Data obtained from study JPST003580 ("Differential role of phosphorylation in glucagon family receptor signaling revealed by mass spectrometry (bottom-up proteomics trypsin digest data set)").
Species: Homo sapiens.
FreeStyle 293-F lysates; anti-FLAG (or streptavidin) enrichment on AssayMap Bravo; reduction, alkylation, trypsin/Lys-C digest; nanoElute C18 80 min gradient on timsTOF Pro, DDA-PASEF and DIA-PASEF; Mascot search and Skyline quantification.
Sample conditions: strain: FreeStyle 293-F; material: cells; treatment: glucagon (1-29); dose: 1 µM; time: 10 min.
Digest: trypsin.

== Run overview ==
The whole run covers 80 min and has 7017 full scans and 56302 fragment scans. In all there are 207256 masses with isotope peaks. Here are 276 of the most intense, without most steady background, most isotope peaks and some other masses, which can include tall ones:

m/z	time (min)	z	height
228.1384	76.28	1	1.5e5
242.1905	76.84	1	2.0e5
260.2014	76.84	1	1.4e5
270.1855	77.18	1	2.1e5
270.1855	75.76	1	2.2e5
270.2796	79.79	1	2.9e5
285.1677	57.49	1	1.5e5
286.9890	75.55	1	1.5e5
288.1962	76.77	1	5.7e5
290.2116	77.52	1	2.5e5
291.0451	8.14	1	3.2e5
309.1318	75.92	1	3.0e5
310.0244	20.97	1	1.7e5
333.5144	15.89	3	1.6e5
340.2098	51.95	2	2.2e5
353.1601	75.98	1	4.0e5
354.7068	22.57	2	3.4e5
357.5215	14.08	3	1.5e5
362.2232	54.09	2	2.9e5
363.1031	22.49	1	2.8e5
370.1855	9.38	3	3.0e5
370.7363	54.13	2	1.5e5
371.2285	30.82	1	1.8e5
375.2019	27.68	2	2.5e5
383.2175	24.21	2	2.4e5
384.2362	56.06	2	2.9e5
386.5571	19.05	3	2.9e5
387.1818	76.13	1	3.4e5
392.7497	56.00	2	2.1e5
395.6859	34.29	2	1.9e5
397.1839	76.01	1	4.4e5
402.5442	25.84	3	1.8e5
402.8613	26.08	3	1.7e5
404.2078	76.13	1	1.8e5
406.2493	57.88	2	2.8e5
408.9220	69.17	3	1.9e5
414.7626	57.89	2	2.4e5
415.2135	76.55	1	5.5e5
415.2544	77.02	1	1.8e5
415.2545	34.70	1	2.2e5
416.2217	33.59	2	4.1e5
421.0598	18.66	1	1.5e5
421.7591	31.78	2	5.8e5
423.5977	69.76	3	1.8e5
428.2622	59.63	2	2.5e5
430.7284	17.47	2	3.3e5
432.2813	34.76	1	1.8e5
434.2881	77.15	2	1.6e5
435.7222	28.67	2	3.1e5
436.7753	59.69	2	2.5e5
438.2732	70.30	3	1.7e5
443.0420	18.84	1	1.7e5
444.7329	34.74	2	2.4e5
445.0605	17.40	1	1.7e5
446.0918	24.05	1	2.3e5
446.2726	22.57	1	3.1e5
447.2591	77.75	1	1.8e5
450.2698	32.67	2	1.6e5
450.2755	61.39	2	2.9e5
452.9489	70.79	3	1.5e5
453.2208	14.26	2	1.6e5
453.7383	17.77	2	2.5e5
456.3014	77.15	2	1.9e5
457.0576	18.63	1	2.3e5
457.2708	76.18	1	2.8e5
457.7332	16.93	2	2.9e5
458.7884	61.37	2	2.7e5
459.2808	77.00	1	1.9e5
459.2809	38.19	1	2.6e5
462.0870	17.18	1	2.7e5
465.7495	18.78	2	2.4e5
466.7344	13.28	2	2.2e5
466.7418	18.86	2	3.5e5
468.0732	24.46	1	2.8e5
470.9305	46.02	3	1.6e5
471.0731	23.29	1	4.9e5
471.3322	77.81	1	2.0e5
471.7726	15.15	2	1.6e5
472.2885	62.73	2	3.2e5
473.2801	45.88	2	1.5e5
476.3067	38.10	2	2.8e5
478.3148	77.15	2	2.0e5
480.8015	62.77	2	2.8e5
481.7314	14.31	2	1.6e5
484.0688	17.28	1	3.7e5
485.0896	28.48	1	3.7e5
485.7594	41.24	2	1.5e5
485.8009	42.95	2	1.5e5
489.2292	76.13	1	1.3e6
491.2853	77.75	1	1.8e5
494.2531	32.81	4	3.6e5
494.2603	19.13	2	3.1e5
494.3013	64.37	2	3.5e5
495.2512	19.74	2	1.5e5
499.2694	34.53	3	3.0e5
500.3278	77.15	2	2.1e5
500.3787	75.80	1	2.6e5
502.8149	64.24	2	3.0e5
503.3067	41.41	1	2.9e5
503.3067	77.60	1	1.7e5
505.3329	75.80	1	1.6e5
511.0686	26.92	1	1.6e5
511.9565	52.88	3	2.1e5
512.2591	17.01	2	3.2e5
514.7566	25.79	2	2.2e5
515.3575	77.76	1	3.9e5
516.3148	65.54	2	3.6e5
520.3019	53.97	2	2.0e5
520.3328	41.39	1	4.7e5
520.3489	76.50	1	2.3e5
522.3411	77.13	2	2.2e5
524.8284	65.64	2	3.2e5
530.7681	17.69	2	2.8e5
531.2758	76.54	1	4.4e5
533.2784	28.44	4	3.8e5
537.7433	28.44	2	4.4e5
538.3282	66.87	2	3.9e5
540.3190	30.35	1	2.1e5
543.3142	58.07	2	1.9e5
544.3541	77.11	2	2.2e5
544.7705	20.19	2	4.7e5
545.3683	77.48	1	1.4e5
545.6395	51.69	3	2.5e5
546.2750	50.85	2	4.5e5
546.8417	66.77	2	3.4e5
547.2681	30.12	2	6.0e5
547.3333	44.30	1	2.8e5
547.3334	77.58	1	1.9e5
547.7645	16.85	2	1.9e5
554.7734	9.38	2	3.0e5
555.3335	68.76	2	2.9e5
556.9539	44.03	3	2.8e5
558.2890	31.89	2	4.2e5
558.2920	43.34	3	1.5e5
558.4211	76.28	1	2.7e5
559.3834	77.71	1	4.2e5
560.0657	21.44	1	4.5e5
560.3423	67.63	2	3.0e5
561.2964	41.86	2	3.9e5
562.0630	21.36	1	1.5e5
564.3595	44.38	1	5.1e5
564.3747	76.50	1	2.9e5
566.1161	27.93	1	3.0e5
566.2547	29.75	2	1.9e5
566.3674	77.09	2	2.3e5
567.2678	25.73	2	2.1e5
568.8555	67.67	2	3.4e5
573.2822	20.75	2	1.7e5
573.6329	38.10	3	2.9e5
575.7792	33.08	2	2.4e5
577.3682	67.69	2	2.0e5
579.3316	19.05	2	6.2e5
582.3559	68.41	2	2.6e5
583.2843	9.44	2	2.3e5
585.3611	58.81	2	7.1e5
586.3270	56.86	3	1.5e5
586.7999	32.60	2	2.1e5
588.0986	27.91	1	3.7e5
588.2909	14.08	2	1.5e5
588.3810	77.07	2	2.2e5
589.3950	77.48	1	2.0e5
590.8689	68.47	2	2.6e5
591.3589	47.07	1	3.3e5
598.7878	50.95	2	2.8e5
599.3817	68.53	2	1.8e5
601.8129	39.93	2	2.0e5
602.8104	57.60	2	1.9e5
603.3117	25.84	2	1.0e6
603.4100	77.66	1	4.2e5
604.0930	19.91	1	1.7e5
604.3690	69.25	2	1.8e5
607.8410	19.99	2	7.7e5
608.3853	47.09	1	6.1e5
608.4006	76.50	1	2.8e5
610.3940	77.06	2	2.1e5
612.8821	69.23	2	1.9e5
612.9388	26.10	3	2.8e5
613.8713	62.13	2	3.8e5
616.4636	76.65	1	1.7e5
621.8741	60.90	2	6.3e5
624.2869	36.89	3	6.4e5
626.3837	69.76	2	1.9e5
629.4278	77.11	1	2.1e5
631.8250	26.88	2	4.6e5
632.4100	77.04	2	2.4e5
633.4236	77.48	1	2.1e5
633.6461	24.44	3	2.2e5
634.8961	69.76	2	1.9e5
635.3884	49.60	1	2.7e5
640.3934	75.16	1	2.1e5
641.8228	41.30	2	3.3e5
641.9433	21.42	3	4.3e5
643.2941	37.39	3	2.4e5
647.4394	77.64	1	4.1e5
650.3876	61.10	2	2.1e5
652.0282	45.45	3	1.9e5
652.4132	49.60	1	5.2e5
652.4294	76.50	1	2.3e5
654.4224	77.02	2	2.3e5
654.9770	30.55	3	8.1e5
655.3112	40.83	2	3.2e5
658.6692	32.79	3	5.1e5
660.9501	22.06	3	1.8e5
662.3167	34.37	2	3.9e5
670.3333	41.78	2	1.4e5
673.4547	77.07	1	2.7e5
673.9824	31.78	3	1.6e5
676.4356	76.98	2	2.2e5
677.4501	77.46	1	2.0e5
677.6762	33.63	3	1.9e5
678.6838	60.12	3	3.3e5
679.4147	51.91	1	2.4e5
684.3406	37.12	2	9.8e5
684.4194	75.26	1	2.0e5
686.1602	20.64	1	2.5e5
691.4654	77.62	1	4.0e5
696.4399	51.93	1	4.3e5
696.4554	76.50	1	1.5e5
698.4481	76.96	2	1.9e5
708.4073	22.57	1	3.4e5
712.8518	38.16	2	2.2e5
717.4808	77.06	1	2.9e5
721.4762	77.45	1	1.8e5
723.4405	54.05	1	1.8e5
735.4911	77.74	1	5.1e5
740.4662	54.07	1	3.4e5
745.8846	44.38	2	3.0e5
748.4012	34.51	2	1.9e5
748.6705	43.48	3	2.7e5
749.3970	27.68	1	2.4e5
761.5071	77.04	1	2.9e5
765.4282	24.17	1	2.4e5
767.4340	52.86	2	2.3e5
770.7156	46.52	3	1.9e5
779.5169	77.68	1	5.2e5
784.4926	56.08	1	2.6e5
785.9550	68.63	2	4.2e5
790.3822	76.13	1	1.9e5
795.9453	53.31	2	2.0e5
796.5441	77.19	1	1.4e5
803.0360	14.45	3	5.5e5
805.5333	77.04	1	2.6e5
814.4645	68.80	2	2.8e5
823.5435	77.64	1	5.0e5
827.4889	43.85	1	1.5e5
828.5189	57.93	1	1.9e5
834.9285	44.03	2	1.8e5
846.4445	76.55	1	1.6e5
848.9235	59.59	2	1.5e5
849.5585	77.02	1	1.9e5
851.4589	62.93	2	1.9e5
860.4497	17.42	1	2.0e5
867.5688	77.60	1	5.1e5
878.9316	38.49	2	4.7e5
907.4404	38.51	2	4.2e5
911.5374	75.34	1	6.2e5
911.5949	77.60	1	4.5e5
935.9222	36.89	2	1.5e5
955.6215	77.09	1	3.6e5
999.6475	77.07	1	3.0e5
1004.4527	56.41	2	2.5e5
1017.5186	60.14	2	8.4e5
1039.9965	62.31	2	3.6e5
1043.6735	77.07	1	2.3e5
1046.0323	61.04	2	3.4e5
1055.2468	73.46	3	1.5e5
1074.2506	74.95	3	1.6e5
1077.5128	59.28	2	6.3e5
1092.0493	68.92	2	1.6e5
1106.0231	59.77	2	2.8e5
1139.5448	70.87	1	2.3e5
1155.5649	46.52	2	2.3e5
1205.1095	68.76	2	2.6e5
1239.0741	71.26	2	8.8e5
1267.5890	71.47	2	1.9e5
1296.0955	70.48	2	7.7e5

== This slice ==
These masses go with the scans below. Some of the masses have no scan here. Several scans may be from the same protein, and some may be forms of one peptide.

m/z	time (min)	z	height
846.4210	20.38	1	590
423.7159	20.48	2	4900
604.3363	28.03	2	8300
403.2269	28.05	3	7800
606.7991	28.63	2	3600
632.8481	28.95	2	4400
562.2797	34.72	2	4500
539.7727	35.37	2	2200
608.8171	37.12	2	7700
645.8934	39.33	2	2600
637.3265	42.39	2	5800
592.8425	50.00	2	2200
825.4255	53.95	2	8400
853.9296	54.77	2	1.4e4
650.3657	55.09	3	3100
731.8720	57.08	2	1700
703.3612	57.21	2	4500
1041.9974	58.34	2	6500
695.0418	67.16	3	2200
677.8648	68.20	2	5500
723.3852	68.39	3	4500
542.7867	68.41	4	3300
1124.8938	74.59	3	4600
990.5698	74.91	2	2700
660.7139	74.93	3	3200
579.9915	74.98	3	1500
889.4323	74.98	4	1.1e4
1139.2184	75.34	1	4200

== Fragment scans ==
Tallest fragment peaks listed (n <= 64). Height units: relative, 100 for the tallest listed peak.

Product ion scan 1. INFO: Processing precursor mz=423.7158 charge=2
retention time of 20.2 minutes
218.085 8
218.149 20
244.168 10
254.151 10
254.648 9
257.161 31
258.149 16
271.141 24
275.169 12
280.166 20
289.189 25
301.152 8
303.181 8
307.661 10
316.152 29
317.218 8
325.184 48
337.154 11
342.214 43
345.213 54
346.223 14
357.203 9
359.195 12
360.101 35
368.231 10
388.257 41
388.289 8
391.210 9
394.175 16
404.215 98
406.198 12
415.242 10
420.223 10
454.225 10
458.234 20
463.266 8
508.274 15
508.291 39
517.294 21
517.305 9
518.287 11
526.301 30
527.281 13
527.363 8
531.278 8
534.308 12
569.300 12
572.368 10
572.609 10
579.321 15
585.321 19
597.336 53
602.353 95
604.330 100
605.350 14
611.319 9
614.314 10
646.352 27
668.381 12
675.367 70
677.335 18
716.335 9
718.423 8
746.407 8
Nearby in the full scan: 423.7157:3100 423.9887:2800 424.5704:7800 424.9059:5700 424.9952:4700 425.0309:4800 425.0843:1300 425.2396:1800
Peak annotations: 275.17 = y2 +QK; 388.26 = y3 +L; 244.17 = y4++ +V; 602.35 = y5 +D; 360.10 = b3 +DED; 257.16 = y2-H2O; 258.15 = y2-NH3; 585.32 = y5-NH3
Best match: DEDVLQK
Certainty: very likely, 95%

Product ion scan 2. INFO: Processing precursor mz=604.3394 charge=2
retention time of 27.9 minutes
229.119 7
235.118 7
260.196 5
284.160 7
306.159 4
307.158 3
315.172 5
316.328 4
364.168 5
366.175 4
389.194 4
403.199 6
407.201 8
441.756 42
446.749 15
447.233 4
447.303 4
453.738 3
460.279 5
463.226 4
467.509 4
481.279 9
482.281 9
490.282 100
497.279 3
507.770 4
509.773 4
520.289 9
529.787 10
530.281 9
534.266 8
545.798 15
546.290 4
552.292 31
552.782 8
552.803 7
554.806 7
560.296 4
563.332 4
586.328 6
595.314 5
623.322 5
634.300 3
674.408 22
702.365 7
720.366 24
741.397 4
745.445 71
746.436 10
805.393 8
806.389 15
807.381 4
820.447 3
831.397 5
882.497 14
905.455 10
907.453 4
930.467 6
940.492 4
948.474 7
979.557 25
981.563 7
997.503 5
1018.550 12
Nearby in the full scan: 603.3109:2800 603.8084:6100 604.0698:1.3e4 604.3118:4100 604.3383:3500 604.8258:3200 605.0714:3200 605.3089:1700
Peak annotations: 260.20 = y2 +IK; 460.28 = y4 +AE; 674.41 = y6 +TI; 745.45 = y7 +A; 882.50 = y8 +H; 441.76 = y8++; 979.56 = y9 +P; 490.28 = y9++; 554.81 = y10++ +E; 229.12 = b2 +VE; 463.23 = b4 +PH; 534.27 = b5 +A; 948.47 = b9; 481.28 = y9-H2O++; 545.80 = y10-H2O++; 546.29 = y10-NH3++; 930.47 = b9-H2O; 235.12 = internal PH; 306.16 = internal PHA; 407.20 = internal PHAT; 520.29 = internal PHATI
Best match: VEPHATIAEIK
Certainty: near certain, 99%

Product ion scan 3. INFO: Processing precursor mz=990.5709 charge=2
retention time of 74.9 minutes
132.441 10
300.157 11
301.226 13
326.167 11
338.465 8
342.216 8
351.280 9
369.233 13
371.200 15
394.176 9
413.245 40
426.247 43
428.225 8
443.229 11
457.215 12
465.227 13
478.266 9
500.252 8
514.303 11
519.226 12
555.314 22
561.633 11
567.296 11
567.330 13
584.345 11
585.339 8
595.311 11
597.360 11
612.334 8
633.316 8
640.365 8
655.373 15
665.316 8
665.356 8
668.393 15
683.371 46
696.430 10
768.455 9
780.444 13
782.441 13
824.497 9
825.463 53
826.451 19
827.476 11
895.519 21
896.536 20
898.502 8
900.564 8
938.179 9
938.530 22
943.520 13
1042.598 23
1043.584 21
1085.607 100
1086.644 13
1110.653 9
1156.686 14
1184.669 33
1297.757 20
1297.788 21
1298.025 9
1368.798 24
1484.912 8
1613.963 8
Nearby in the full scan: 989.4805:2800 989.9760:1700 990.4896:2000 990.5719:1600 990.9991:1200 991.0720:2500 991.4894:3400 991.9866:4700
Peak annotations: 426.25 = y4; 640.37 = y6 +TL; 825.46 = y8 +GQ; 938.53 = y9 +L; 1085.61 = y10 +F; 1184.67 = y11 +V; 1297.76 = y12 +L; 1368.80 = y13 +A; 612.33 = b6; 683.37 = b7 +A; 895.52 = b9 +LV; 1042.60 = b10 +F; 595.31 = b6-NH3; 665.36 = b7-H2O; 655.37 = a7; 300.16 = internal GLE
Best match: AQGLELALVFLGQTLGPPR
Certainty: very likely, 90%

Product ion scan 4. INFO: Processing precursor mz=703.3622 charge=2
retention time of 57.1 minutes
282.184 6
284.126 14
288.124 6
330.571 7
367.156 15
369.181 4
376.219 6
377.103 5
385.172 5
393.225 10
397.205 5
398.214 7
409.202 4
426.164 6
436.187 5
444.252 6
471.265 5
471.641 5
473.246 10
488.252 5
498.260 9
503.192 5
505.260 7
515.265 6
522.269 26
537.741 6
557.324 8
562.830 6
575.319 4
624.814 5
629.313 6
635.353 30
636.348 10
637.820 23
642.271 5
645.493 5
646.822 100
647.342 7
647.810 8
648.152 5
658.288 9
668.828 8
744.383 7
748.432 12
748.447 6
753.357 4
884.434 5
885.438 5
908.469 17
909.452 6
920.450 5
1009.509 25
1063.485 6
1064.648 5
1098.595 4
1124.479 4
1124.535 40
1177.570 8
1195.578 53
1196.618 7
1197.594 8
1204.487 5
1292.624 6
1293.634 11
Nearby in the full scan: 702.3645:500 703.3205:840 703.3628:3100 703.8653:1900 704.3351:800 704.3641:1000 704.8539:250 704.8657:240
Peak annotations: 393.23 = y3 +FAR; 522.27 = y4 +E; 635.35 = y5 +L; 748.43 = y6 +L; 908.47 = y7 +C[+57.0215]; 1009.51 = y8 +T; 505.26 = y8++; 1124.54 = y9 +D; 1195.58 = y10 +A; 1292.62 = y11 +P; 646.82 = y11++; 282.18 = b3 +LPA; 397.21 = b4 +D; 498.26 = b5 +T; 658.29 = b6 +C[+57.0215]; 1177.57 = y10-H2O; 637.82 = y11-H2O++; 753.36 = b7-H2O; 284.13 = internal PAD; 385.17 = internal PADT; 488.25 = internal TC[+57.0215]LL
Best match: LPADTC[+57.0215]LLEFAR
Certainty: near certain, 99%

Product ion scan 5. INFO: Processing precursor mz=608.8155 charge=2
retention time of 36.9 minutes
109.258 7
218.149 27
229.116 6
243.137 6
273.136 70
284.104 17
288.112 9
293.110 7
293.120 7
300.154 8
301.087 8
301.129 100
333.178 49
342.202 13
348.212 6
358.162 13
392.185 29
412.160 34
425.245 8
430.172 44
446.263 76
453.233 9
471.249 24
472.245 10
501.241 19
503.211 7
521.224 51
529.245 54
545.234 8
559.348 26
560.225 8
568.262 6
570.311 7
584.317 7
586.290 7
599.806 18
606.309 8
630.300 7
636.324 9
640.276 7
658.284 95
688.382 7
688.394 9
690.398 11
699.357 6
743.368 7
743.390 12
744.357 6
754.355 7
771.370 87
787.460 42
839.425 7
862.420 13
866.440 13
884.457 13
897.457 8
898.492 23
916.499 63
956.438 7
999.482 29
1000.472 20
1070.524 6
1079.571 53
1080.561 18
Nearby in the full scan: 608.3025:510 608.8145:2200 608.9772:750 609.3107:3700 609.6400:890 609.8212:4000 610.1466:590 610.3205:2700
Peak annotations: 218.15 = y2 +AK; 333.18 = y3 +D; 446.26 = y4 +L; 559.35 = y5 +I; 688.38 = y6 +E; 787.46 = y7 +V; 916.50 = y8 +E; 1079.57 = y9 +Y; 301.13 = b2 +HY; 430.17 = b3 +E; 529.25 = b4 +V; 658.28 = b5 +E; 771.37 = b6 +I; 884.46 = b7 +L; 999.48 = b8 +D; 1070.52 = b9 +A; 898.49 = y8-H2O; 412.16 = b3-H2O; 640.28 = b5-H2O; 866.44 = b7-H2O; 273.14 = a2; 599.81 = precursor-H2O++; 243.14 = internal EI; 300.15 = internal LDA; 342.20 = internal VEI; 358.16 = internal EVE; 392.19 = internal YEV; 471.25 = internal EVEI; 521.22 = internal YEVE
Best match: HYEVEILDAK
Certainty: near certain, 99%

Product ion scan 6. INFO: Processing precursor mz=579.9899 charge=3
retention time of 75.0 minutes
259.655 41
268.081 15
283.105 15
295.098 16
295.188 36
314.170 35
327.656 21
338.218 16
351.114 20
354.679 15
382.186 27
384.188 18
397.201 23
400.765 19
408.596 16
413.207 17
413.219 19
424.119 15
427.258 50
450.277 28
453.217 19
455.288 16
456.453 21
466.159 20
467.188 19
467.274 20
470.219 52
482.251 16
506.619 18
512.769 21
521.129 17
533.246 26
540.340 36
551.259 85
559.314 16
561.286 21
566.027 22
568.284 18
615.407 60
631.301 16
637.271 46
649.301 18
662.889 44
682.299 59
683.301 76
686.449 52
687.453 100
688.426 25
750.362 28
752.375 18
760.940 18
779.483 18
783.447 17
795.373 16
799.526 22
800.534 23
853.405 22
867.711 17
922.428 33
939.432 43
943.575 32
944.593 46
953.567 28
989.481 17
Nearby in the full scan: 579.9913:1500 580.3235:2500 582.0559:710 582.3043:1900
Peak annotations: 615.41 = y5; 686.45 = y6 +A; 799.53 = y7 +L; 943.58 = y9 +GS; 662.89 = y12++ +HMI; 783.45 = y15++ +GAL; 551.26 = b5; 682.30 = b6 +M; 795.37 = b7 +I; 939.43 = b9 +GS; 470.22 = b9++; 283.11 = b3-H2O; 533.25 = b5-H2O; 314.17 = internal LAE
Best match: [+57.0215]-DGALHMIGSLAEILLK
Certainty: toss-up, 50%
Competing matches: D[+57.0215]GALHMIGSLAEILLK [long shot, 10%]; another sequence or form [toss-up, 40%]

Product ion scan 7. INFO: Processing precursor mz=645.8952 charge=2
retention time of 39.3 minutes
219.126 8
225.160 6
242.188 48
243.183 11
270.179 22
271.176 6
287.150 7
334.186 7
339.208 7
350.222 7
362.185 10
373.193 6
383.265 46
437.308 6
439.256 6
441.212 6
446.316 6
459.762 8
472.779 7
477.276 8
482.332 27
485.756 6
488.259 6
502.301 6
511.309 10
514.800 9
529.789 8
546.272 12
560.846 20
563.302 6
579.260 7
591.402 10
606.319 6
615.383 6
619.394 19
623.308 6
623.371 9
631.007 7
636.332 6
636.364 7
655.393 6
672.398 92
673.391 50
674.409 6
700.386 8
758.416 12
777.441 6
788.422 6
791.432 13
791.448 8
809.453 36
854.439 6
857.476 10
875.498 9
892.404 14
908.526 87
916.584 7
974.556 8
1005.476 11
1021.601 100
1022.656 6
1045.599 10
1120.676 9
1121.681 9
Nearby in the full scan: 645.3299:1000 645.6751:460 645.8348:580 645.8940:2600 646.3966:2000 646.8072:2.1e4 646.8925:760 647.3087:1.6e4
Peak annotations: 672.40 = y6; 809.45 = y7 +H; 908.53 = y8 +V; 1021.60 = y9 +I; 511.31 = y9++; 1120.68 = y10 +V; 560.85 = y10++; 270.18 = b2 +[+57.0215]-LV; 383.27 = b3 +I; 482.33 = b4 +V; 619.39 = b5 +H; 472.78 = b8++ +PEV; 1045.60 = b9 +T; 791.45 = y7-H2O; 502.30 = y9-H2O++; 242.19 = a2; 591.40 = a5; 334.19 = internal VHP; 350.22 = internal IVH; 1121.68 = y10 iso1
Best match: [+57.0215]-LVIVHPEVTVK
Certainty: very likely, 85%
Competing matches: another sequence or form [long shot, 15%]

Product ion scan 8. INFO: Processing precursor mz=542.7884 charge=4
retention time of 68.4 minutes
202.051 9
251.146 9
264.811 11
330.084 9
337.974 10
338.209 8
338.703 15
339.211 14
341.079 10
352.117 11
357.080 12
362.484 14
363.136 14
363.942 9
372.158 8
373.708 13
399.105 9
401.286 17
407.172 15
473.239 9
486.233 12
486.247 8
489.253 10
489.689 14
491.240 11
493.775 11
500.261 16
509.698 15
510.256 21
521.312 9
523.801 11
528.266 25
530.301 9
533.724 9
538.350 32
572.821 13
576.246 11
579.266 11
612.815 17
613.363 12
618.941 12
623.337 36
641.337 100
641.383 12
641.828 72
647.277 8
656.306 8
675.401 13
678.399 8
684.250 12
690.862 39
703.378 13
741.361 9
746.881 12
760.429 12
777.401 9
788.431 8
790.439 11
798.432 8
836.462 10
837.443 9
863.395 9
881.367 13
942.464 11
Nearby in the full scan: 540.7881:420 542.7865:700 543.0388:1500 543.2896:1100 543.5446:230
Peak annotations: 401.29 = y3 +LLR; 538.35 = y4 +H; 675.40 = y5 +H; 338.21 = y5++; 612.82 = y9++; 641.34 = y10++ +G; 690.86 = y11++ +V; 528.27 = b5; 788.43 = b7 +IF; 521.31 = y4-NH3; 523.80 = y8-H2O++; 510.26 = b5-H2O; 623.34 = b6-H2O
Best match: LPSETIFVGC[+57.0215]EFLHHLLR
Certainty: very likely, 90%

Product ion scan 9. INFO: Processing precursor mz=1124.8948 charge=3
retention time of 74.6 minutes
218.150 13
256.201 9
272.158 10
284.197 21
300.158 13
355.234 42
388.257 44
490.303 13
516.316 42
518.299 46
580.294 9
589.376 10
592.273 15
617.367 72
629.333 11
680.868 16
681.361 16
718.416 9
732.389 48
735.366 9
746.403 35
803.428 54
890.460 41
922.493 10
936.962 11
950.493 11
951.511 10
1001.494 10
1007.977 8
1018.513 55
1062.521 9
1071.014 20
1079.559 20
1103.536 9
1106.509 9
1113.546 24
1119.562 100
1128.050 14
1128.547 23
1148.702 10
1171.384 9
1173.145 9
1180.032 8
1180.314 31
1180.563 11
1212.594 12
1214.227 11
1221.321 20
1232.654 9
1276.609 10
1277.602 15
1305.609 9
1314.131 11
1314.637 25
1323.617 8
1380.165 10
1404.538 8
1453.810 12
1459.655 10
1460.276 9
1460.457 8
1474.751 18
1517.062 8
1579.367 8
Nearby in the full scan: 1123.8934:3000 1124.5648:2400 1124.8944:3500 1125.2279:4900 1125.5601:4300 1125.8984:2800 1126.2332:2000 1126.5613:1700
Peak annotations: 218.15 = y2 +AK; 388.26 = y4 +GL; 516.32 = y5 +Q; 732.39 = y7 +SE; 890.46 = y9 +SA; 1018.51 = y10 +Q; 1119.56 = y11 +T; 1232.65 = y12 +L; 1474.75 = y14 +NQ; 1314.13 = y24++; 284.20 = b2 +[+57.0215]-LL; 355.23 = b3 +A; 518.30 = b4 +Y; 617.37 = b5 +V; 746.40 = b6 +E; 803.43 = b7 +G; 950.49 = b8 +F; 1001.49 = y10-NH3; 1276.61 = y23-H2O++; 1305.61 = b11-NH3; 256.20 = a2; 490.30 = a4; 718.42 = a6; 1314.64 = y24++ iso1
Best match: [+57.0215]-LLAYVEGFQEDLNTTFNQLTQSASEQGLAK
Certainty: likely, 75%
Competing matches: another sequence or form [long shot, 25%]

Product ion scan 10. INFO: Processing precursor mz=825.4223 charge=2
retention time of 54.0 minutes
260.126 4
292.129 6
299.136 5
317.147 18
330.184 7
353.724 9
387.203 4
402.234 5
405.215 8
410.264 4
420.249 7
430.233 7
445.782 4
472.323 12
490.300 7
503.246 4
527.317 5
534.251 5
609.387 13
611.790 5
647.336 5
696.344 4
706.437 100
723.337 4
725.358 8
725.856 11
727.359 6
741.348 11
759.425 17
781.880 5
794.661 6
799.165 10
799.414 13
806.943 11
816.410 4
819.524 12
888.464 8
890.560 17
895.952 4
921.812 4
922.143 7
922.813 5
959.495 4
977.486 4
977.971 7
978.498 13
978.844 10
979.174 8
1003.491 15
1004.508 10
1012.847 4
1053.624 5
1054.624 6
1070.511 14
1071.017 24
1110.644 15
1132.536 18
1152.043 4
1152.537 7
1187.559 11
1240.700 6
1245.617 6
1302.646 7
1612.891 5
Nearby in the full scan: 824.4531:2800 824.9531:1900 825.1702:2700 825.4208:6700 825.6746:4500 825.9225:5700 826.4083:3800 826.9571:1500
Peak annotations: 420.25 = y4; 759.43 = y7 +PLE; 888.46 = y8 +E; 1003.49 = y9 +D; 1132.54 = y10 +E; 1245.62 = y11 +L; 1302.65 = y12 +G; 725.36 = y13++ +F; 405.22 = b4; 647.34 = b6 +LE; 402.23 = y4-H2O; 330.18 = b3-H2O; 387.20 = b4-H2O; 816.41 = precursor-H2O++; 725.86 = y13++ iso1
Best match: LSFGLEDEPLETATK
Certainty: near certain, 99%

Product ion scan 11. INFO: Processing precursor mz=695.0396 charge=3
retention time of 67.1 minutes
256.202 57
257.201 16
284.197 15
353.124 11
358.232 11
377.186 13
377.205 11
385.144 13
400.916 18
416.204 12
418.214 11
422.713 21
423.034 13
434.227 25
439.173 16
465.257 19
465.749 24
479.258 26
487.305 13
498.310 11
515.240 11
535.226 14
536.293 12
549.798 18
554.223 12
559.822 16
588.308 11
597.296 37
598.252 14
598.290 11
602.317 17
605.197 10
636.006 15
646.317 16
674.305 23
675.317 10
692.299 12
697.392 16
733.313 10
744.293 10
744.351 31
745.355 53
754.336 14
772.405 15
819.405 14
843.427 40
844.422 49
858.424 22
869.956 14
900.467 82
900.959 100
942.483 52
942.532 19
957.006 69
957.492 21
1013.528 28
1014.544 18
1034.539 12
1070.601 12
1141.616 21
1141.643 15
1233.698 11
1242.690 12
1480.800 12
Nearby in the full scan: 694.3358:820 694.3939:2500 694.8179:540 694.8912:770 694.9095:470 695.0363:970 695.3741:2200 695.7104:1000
Peak annotations: 377.21 = y3 +TEK; 434.23 = y4 +G; 597.30 = y5 +Y; 744.35 = y6 +F; 843.43 = y7 +V; 942.48 = y8 +V; 1013.53 = y9 +A; 900.47 = y16++; 957.01 = y17++ +I; 284.20 = b2 +[+57.0215]-II; 844.42 = b7; 422.71 = b7++; 957.49 = b8 +L; 479.26 = b8++; 1070.60 = b9 +L; 1141.62 = b10 +A; 256.20 = a2
Best match: [+57.0215]-IISSDRDLLAVVFYGTEK
Certainty: very likely, 85%
Competing matches: another sequence or form [long shot, 15%]

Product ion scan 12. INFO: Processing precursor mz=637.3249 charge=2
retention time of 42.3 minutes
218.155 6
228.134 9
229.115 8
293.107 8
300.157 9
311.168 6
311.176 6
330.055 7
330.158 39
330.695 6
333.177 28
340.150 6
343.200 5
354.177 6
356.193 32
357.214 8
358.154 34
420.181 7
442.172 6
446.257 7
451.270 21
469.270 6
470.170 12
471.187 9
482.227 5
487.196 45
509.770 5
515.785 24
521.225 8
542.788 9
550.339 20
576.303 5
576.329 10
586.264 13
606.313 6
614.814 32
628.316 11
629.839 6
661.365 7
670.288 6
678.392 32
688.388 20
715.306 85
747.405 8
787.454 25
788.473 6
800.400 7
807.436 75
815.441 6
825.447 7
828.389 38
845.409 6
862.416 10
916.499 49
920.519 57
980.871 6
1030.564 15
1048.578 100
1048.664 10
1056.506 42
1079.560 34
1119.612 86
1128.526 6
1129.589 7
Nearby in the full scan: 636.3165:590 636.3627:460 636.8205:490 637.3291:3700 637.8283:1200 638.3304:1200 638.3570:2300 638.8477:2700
Relative to scan 5, this peptide measures about 57.02 Da heavier. Shared peaks include scan 5's y3, y4, y6, y7, y8 and y9. Moved by the same mass: scan 5's b2 to 358.15, b3 to 487.20, b4 to 586.26, b5 to 715.31, b6 to 828.39.
Peak annotations: 333.18 = y3 +DAK; 446.26 = y4 +L; 688.39 = y6 +EI; 787.45 = y7 +V; 916.50 = y8 +E; 1079.56 = y9 +Y; 358.15 = b2 +[+57.0215]-HY; 487.20 = b3 +E; 586.26 = b4 +V; 715.31 = b5 +E; 828.39 = b6 +I; 1056.51 = b8 +LD; 330.16 = a2; 800.40 = a6; 628.32 = precursor-H2O++; 300.16 = internal LDA; 521.23 = internal YEVE
Best match: [+57.0215]-HYEVEILDAK
Certainty: likely, 65%
Competing matches: H[+57.0215]YEVEILDAK [long shot, 25%]

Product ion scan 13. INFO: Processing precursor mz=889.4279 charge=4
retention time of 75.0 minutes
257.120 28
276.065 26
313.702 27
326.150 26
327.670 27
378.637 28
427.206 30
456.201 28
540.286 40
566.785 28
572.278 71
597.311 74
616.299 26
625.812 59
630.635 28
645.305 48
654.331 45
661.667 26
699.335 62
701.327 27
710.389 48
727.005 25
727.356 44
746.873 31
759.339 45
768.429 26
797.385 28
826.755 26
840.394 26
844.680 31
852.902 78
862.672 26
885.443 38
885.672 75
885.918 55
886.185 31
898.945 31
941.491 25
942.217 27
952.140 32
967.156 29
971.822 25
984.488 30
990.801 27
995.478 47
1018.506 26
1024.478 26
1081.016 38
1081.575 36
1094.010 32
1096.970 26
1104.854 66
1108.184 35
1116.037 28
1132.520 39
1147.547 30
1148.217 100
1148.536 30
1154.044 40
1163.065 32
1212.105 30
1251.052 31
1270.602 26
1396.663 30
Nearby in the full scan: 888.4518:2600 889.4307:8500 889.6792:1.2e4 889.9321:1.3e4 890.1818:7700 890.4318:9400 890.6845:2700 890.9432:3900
Peak annotations: 427.21 = y3 +HDR; 540.29 = y4 +L; 597.31 = y5 +G; 710.39 = y6 +L; 1132.52 = y9 +DC[+57.0215]F; 616.30 = y10++ +V; 759.34 = y12++ +ND[+57.0215]; 952.14 = y23+++; 572.28 = b5; 701.33 = b6 +E; 1396.66 = b12; 1212.11 = b20++; 1270.60 = y20-NH3++; 746.87 = b13-NH3++; 797.39 = b14-NH3++; 1154.04 = b19-NH3++
Best match: FPNNVEPVTNHFITQWLND[+57.0215]VDC[+57.0215]FLGLHDR
Certainty: long shot, 30%
Competing matches: FPNNVEPVTNH[+57.0215]FITQWLNDVDC[+57.0215]FLGLHDR [long shot, 5%]; another sequence or form [likely, 65%]

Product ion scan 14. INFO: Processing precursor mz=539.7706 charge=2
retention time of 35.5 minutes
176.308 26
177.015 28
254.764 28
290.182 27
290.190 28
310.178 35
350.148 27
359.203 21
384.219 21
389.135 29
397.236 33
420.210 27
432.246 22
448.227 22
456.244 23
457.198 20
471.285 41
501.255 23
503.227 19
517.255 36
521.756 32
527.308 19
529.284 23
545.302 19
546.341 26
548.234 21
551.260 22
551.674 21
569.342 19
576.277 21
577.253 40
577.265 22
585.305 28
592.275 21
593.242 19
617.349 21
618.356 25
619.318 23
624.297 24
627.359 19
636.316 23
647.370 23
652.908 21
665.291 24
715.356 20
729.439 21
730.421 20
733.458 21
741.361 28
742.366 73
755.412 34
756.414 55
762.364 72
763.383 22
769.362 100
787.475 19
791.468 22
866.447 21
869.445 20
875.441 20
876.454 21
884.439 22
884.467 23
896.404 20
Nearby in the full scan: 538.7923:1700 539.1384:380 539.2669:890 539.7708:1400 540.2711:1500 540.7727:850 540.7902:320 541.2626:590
Peak annotations: 310.18 = y2 +YK; 585.31 = y5 +GAF; 755.41 = y7 +GL; 551.26 = b5; 769.36 = b7 +AF; 866.45 = y8-H2O
Best match: [+57.0215]-HEGLGAFYK
Certainty: long shot, 30%
Competing matches: H[+57.0215]EGLGAFYK [long shot, 5%]; another sequence or form [likely, 65%]

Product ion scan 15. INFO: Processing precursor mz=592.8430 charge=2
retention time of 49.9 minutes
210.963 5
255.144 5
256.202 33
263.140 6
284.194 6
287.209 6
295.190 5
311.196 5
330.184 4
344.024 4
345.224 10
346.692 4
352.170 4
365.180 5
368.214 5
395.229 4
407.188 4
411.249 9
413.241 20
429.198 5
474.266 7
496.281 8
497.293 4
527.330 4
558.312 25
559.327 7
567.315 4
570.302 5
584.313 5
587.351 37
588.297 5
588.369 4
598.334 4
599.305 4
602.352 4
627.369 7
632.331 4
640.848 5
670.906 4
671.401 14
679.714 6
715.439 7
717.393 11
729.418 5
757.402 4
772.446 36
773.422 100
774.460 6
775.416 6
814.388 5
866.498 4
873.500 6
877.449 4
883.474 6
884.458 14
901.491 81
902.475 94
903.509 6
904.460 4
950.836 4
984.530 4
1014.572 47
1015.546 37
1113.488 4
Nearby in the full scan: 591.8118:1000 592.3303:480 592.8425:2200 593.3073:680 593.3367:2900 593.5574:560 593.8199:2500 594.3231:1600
Peak annotations: 411.25 = y3 +VHR; 558.31 = y4 +F; 671.40 = y5 +L; 772.45 = y6 +T; 901.49 = y7 +E; 1014.57 = y8 +L; 284.19 = b2 +[+57.0215]-LL; 413.24 = b3 +E; 627.37 = b5 +TL; 873.50 = b7 +FV; 883.47 = y7-H2O; 884.46 = y7-NH3; 395.23 = b3-H2O; 496.28 = b4-H2O; 256.20 = a2
Best match: [+57.0215]-LLETLFVHR
Certainty: toss-up, 55%
Competing matches: another sequence or form [toss-up, 45%]

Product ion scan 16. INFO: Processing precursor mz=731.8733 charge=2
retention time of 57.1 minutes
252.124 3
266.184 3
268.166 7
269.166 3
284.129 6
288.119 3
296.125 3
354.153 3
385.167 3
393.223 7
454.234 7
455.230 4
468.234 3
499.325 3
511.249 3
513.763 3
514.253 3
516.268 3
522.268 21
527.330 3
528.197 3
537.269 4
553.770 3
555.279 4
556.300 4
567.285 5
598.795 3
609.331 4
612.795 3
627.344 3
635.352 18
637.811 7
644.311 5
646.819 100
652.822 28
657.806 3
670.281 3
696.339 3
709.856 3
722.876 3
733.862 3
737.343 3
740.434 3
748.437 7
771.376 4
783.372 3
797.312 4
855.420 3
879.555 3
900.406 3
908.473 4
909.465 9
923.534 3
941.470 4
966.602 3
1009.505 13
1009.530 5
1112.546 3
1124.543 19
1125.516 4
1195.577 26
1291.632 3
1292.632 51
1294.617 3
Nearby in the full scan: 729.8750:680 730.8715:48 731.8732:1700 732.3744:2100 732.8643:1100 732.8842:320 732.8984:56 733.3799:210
Against scan 4, this peptide measures about 57.02 Da heavier. Shared peaks include that scan's y4, y5, y6, y7, y9, y10, y11 and y11++. Moved by the same mass: scan 4's b4 to 454.23, b5 to 555.28.
Peak annotations: 393.22 = y3 +FAR; 522.27 = y4 +E; 635.35 = y5 +L; 748.44 = y6 +L; 908.47 = y7 +C[+57.0215]; 1124.54 = y9 +DT; 1195.58 = y10 +A; 1292.63 = y11 +P; 646.82 = y11++; 268.17 = b2 +[+57.0215]-LP; 454.23 = b4 +AD; 555.28 = b5 +T; 941.47 = b8 +C[+57.0215]LL; 553.77 = y9-H2O++; 637.81 = y11-H2O++; 537.27 = b5-H2O; 288.12 = internal ADT
Best match: [+57.0215]-LPADTC[+57.0215]LLEFAR
Certainty: very likely, 85%
Competing matches: another sequence or form [long shot, 15%]

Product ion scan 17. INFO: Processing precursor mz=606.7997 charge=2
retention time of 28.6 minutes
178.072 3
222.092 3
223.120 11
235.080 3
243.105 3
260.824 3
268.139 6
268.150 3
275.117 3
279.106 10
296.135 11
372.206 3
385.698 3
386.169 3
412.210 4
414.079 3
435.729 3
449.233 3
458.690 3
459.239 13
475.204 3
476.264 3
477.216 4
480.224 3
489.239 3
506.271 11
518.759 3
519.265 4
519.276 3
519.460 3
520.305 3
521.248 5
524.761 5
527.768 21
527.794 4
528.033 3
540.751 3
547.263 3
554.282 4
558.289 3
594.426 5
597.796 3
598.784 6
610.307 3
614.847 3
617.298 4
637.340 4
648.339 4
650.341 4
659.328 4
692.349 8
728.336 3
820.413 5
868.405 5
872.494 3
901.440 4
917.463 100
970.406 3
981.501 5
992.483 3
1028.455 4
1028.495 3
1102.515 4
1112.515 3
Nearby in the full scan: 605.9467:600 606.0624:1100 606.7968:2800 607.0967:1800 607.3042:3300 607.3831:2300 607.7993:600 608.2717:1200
Peak annotations: 506.27 = y4; 692.35 = y5 +W; 820.41 = y6 +Q; 917.46 = y7 +P; 459.24 = y7++; 527.77 = y8++ +H; 296.14 = b2 +[+57.0215]-TH; 521.25 = b4 +PQ; 489.24 = y4-NH3; 268.14 = a2; 597.80 = precursor-H2O++
Best match: [+57.0215]-THPQWYPAR
Certainty: very likely, 85%
Competing matches: another sequence or form [long shot, 15%]

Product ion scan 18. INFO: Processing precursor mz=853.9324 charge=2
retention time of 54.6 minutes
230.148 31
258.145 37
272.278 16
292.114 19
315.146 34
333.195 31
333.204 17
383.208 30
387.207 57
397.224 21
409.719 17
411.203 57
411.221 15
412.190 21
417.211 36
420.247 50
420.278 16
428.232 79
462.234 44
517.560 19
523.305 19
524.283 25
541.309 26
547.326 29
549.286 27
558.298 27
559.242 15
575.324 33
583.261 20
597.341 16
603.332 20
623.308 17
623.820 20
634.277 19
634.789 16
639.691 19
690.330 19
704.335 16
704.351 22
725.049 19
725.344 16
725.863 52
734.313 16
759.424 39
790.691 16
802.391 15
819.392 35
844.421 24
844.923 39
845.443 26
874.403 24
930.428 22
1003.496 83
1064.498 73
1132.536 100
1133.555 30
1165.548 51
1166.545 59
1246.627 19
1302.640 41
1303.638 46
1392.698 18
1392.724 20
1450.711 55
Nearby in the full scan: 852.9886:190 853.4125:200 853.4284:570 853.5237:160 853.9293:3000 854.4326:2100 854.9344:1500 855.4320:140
Compared with scan 10, this peptide measures about 57.02 Da heavier. Recurring here: that scan's y4, y7, y9, y10 and y12. Shifted by that mass: scan 10's b4 to 462.23, b6 to 704.35.
Peak annotations: 420.25 = y4; 549.29 = y5 +E; 759.42 = y7 +PL; 1003.50 = y9 +DE; 1132.54 = y10 +E; 623.31 = y11++ +L; 1302.64 = y12 +G; 258.15 = b2 +[+57.0215]-LS; 462.23 = b4 +FG; 575.32 = b5 +L; 704.35 = b6 +E; 819.39 = b7 +D; 387.21 = b3-H2O; 930.43 = b8-H2O; 230.15 = a2; 547.33 = a5; 844.92 = precursor-H2O++; 1303.64 = y12 iso1
Best match: [+57.0215]-LSFGLEDEPLETATK
Certainty: likely, 70%
Competing matches: another sequence or form [long shot, 30%]

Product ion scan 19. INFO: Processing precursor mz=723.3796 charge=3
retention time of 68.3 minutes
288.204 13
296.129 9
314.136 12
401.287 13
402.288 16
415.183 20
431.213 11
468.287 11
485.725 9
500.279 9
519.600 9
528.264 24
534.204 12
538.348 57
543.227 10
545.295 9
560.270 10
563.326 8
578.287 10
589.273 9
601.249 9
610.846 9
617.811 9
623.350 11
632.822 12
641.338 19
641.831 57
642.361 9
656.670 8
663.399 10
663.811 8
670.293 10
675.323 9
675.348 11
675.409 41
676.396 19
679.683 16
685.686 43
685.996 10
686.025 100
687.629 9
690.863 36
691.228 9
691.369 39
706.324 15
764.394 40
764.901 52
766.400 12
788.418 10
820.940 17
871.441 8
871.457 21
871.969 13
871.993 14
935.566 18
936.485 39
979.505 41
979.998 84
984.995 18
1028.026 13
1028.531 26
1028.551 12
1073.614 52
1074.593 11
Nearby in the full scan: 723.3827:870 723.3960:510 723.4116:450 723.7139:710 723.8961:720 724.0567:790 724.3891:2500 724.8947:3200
Same neutral mass as scan 8, in a different charge state and at about the same time. Recurring here: scan 8's b5, b7, y3, y4, y5 and y11++.
Peak annotations: 288.20 = y2 +LR; 401.29 = y3 +L; 538.35 = y4 +H; 675.41 = y5 +H; 935.57 = y7 +FL; 468.29 = y7++; 690.86 = y11++; 764.39 = y12++ +F; 820.94 = y13++ +I; 871.46 = y14++ +T; 979.51 = y16++ +SE; 1028.03 = y17++ +P; 685.69 = y17+++; 528.26 = b5; 641.34 = b6 +I; 788.42 = b7 +F; 632.82 = y10-NH3++; 623.35 = b6-H2O; 314.14 = internal PSE; 415.18 = internal PSET; 431.21 = internal SETI; 686.03 = y17+++ iso1; 691.37 = y11++ iso1; 764.90 = y12++ iso1; 1028.53 = y17++ iso1
Best match: LPSETIFVGC[+57.0215]EFLHHLLR
Certainty: near certain, 99%

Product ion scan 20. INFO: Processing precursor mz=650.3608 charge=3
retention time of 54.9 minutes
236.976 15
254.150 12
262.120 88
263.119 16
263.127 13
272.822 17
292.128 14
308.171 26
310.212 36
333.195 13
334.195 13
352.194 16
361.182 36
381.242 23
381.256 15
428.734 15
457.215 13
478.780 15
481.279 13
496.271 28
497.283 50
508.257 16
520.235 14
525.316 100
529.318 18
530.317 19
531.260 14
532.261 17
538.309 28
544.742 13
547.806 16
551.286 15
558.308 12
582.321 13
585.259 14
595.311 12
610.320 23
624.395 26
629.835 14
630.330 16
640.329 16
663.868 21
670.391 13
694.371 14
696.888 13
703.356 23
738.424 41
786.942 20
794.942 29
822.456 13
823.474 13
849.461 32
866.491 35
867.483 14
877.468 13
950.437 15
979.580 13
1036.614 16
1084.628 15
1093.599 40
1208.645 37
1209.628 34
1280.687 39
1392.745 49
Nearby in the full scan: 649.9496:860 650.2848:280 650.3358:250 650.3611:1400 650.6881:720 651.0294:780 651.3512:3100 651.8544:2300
Peak annotations: 525.32 = y5; 738.42 = y7 +NV; 866.49 = y8 +Q; 979.58 = y9 +I; 1093.60 = y11 +GG; 1208.65 = y12 +D; 640.33 = y13++ +A; 1392.75 = y14 +I; 696.89 = y14++; 794.94 = y16++ +PV; 262.12 = b2 +[+57.0215]-FG; 361.18 = b3 +V; 670.39 = b6 +PVI; 849.46 = y8-NH3; 333.20 = a3; 254.15 = internal GVP; 308.17 = internal GHI; 310.21 = internal PVI
Best match: [+57.0215]-FGVPVIADGGIQNVGHIAK
Certainty: likely, 70%
Competing matches: another sequence or form [long shot, 30%]

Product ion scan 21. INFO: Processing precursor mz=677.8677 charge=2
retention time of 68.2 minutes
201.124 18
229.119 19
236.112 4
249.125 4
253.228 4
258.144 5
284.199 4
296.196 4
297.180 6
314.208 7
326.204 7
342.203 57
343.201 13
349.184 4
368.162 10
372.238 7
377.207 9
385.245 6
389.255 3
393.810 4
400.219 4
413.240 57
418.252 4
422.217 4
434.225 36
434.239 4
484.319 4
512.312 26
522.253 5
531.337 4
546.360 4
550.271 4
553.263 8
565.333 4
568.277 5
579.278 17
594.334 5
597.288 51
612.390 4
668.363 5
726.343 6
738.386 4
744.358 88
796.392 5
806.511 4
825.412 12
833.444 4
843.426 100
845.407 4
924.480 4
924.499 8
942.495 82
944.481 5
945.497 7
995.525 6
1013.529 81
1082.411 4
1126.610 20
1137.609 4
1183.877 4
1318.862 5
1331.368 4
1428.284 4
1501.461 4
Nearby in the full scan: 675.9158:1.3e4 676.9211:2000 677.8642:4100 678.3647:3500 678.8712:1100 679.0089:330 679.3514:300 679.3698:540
Against scan 11, the neutral mass is about 728.38 Da lighter. Recurring here: scan 11's y3, y4, y5, y6, y7, y8 and y9. Shifted by that mass: that scan's b8 to 229.12 (b2 here), b10 to 413.24 (b4 here).
Peak annotations: 377.21 = y3 +TEK; 434.23 = y4 +G; 597.29 = y5 +Y; 744.36 = y6 +F; 843.43 = y7 +V; 422.22 = y7++; 942.50 = y8 +V; 1013.53 = y9 +A; 1126.61 = y10 +L; 229.12 = b2 +DL; 342.20 = b3 +L; 413.24 = b4 +A; 512.31 = b5 +V; 258.14 = y2-H2O; 579.28 = y5-H2O; 726.34 = y6-H2O; 825.41 = y7-H2O; 924.48 = y8-H2O; 995.53 = y9-H2O; 201.12 = a2; 314.21 = a3; 385.25 = a4; 284.20 = internal LAV; 368.16 = internal FYG
Best match: DLLAVVFYGTEK
Certainty: near certain, 99%

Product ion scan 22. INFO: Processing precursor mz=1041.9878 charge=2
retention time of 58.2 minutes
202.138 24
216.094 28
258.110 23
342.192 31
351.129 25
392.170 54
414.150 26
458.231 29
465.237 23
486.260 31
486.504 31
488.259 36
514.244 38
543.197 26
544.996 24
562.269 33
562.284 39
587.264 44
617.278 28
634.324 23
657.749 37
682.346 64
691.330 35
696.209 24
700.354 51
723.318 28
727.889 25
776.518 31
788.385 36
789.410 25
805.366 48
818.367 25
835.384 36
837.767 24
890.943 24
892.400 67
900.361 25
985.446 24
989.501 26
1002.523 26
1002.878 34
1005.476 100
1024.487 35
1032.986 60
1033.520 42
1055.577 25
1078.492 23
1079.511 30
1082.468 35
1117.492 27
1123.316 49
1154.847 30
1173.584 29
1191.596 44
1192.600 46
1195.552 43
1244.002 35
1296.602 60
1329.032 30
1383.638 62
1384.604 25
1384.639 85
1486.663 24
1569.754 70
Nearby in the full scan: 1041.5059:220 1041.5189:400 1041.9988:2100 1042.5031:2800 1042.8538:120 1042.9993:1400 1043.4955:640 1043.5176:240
Peak annotations: no assignments
Best match: not identified

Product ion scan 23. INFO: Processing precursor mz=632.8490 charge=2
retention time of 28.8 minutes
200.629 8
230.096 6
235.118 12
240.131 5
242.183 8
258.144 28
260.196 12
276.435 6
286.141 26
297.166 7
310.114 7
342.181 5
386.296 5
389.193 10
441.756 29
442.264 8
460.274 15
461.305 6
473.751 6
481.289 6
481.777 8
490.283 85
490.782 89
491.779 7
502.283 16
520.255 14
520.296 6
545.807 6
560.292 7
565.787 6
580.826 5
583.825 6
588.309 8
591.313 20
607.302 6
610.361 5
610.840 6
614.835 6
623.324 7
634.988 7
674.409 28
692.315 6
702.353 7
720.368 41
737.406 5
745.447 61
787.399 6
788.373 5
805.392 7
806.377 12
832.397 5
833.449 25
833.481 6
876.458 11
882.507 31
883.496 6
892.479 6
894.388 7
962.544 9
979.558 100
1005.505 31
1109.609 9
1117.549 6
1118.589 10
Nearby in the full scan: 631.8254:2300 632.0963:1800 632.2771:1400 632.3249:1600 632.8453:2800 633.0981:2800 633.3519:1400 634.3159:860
Compared with scan 2, the neutral mass is about 57.02 Da heavier. Recurring here: that scan's y2, y4, y6, y7, y8, y8++, y9 and y9++. Shifted by that mass: scan 2's b2 to 286.14, b4 to 520.26, b9 to 1005.51.
Peak annotations: 260.20 = y2 +IK; 460.27 = y4 +AE; 674.41 = y6 +TI; 745.45 = y7 +A; 882.51 = y8 +H; 441.76 = y8++; 979.56 = y9 +P; 490.28 = y9++; 286.14 = b2 +[+57.0215]-VE; 520.26 = b4 +PH; 876.46 = b8; 1005.51 = b9 +E; 1118.59 = b10 +I; 442.26 = y4-H2O; 962.54 = y9-NH3; 481.78 = y9-NH3++; 545.81 = y10-H2O++; 787.40 = b7-H2O; 258.14 = a2; 235.12 = internal PH; 490.78 = y9++ iso1
Best match: [+57.0215]-VEPHATIAEIK
Certainty: likely, 65%
Competing matches: VE[+57.0215]PHATIAEIK [long shot, 10%]; another sequence or form [long shot, 25%]

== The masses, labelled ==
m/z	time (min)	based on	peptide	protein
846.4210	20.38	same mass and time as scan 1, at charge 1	DEDVLQK	TECR
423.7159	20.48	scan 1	DEDVLQK	TECR
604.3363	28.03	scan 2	VEPHATIAEIK	TECR
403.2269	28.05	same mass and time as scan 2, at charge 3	VEPHATIAEIK	TECR
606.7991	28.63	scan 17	[+57.0215]-THPQWYPAR	TECR
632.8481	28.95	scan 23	[+57.0215]-VEPHATIAEIK (uncertain)	TECR, if the peptide is right
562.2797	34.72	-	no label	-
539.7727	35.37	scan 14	[+57.0215]-HEGLGAFYK (only a guess)	SLC25A24, if the peptide is right
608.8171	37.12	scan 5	HYEVEILDAK	TECR
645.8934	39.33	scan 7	[+57.0215]-LVIVHPEVTVK	GEMIN4
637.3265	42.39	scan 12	[+57.0215]-HYEVEILDAK (site uncertain)	TECR
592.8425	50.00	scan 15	[+57.0215]-LLETLFVHR (uncertain)	TECR, if the peptide is right
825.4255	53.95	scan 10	LSFGLEDEPLETATK	ERLIN2
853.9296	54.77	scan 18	[+57.0215]-LSFGLEDEPLETATK (uncertain)	ERLIN2, if the peptide is right
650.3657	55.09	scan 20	[+57.0215]-FGVPVIADGGIQNVGHIAK (uncertain)	IMPDH2, if the peptide is right
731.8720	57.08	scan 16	[+57.0215]-LPADTC[+57.0215]LLEFAR	LPCAT1
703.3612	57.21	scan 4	LPADTC[+57.0215]LLEFAR	LPCAT1
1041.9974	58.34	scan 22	no label	-
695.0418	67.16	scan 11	[+57.0215]-IISSDRDLLAVVFYGTEK	XRCC6
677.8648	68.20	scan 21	DLLAVVFYGTEK	XRCC6
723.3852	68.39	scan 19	LPSETIFVGC[+57.0215]EFLHHLLR	GEMIN4
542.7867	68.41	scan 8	LPSETIFVGC[+57.0215]EFLHHLLR	GEMIN4
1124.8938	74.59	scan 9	[+57.0215]-LLAYVEGFQEDLNTTFNQLTQSASEQGLAK (uncertain)	GEMIN4, if the peptide is right
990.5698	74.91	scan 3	AQGLELALVFLGQTLGPPR	BRAT1
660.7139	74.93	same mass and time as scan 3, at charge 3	AQGLELALVFLGQTLGPPR	BRAT1
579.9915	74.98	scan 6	[+57.0215]-DGALHMIGSLAEILLK (uncertain)	IPO7, if the peptide is right
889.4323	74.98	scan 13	FPNNVEPVTNHFITQWLND[+57.0215]VDC[+57.0215]FLGLHDR (only a guess)	IPO7, if the peptide is right
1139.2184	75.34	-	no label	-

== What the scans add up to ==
- Scans 1, 2, 5, 12 and 17: 4 peptides of Very-long-chain enoyl-CoA reductase (TECR, Q9NZ01). These scans cover residues 3-12, 23-33, 39-47 and 61-67 of its 308 residues. Scans 15 and 23 may belong here too.
- Scans 7, 8 and 19: 2 peptides of Gem-associated protein 4 (GEMIN4, P57678). These scans cover residues 308-325 and 552-562 of its 1058 residues. Scan 9 may belong here too.
- Scans 11 and 21: 2 peptides of X-ray repair cross-complementing protein 6 (XRCC6, P12956). These scans cover residues 75-92 of its 609 residues.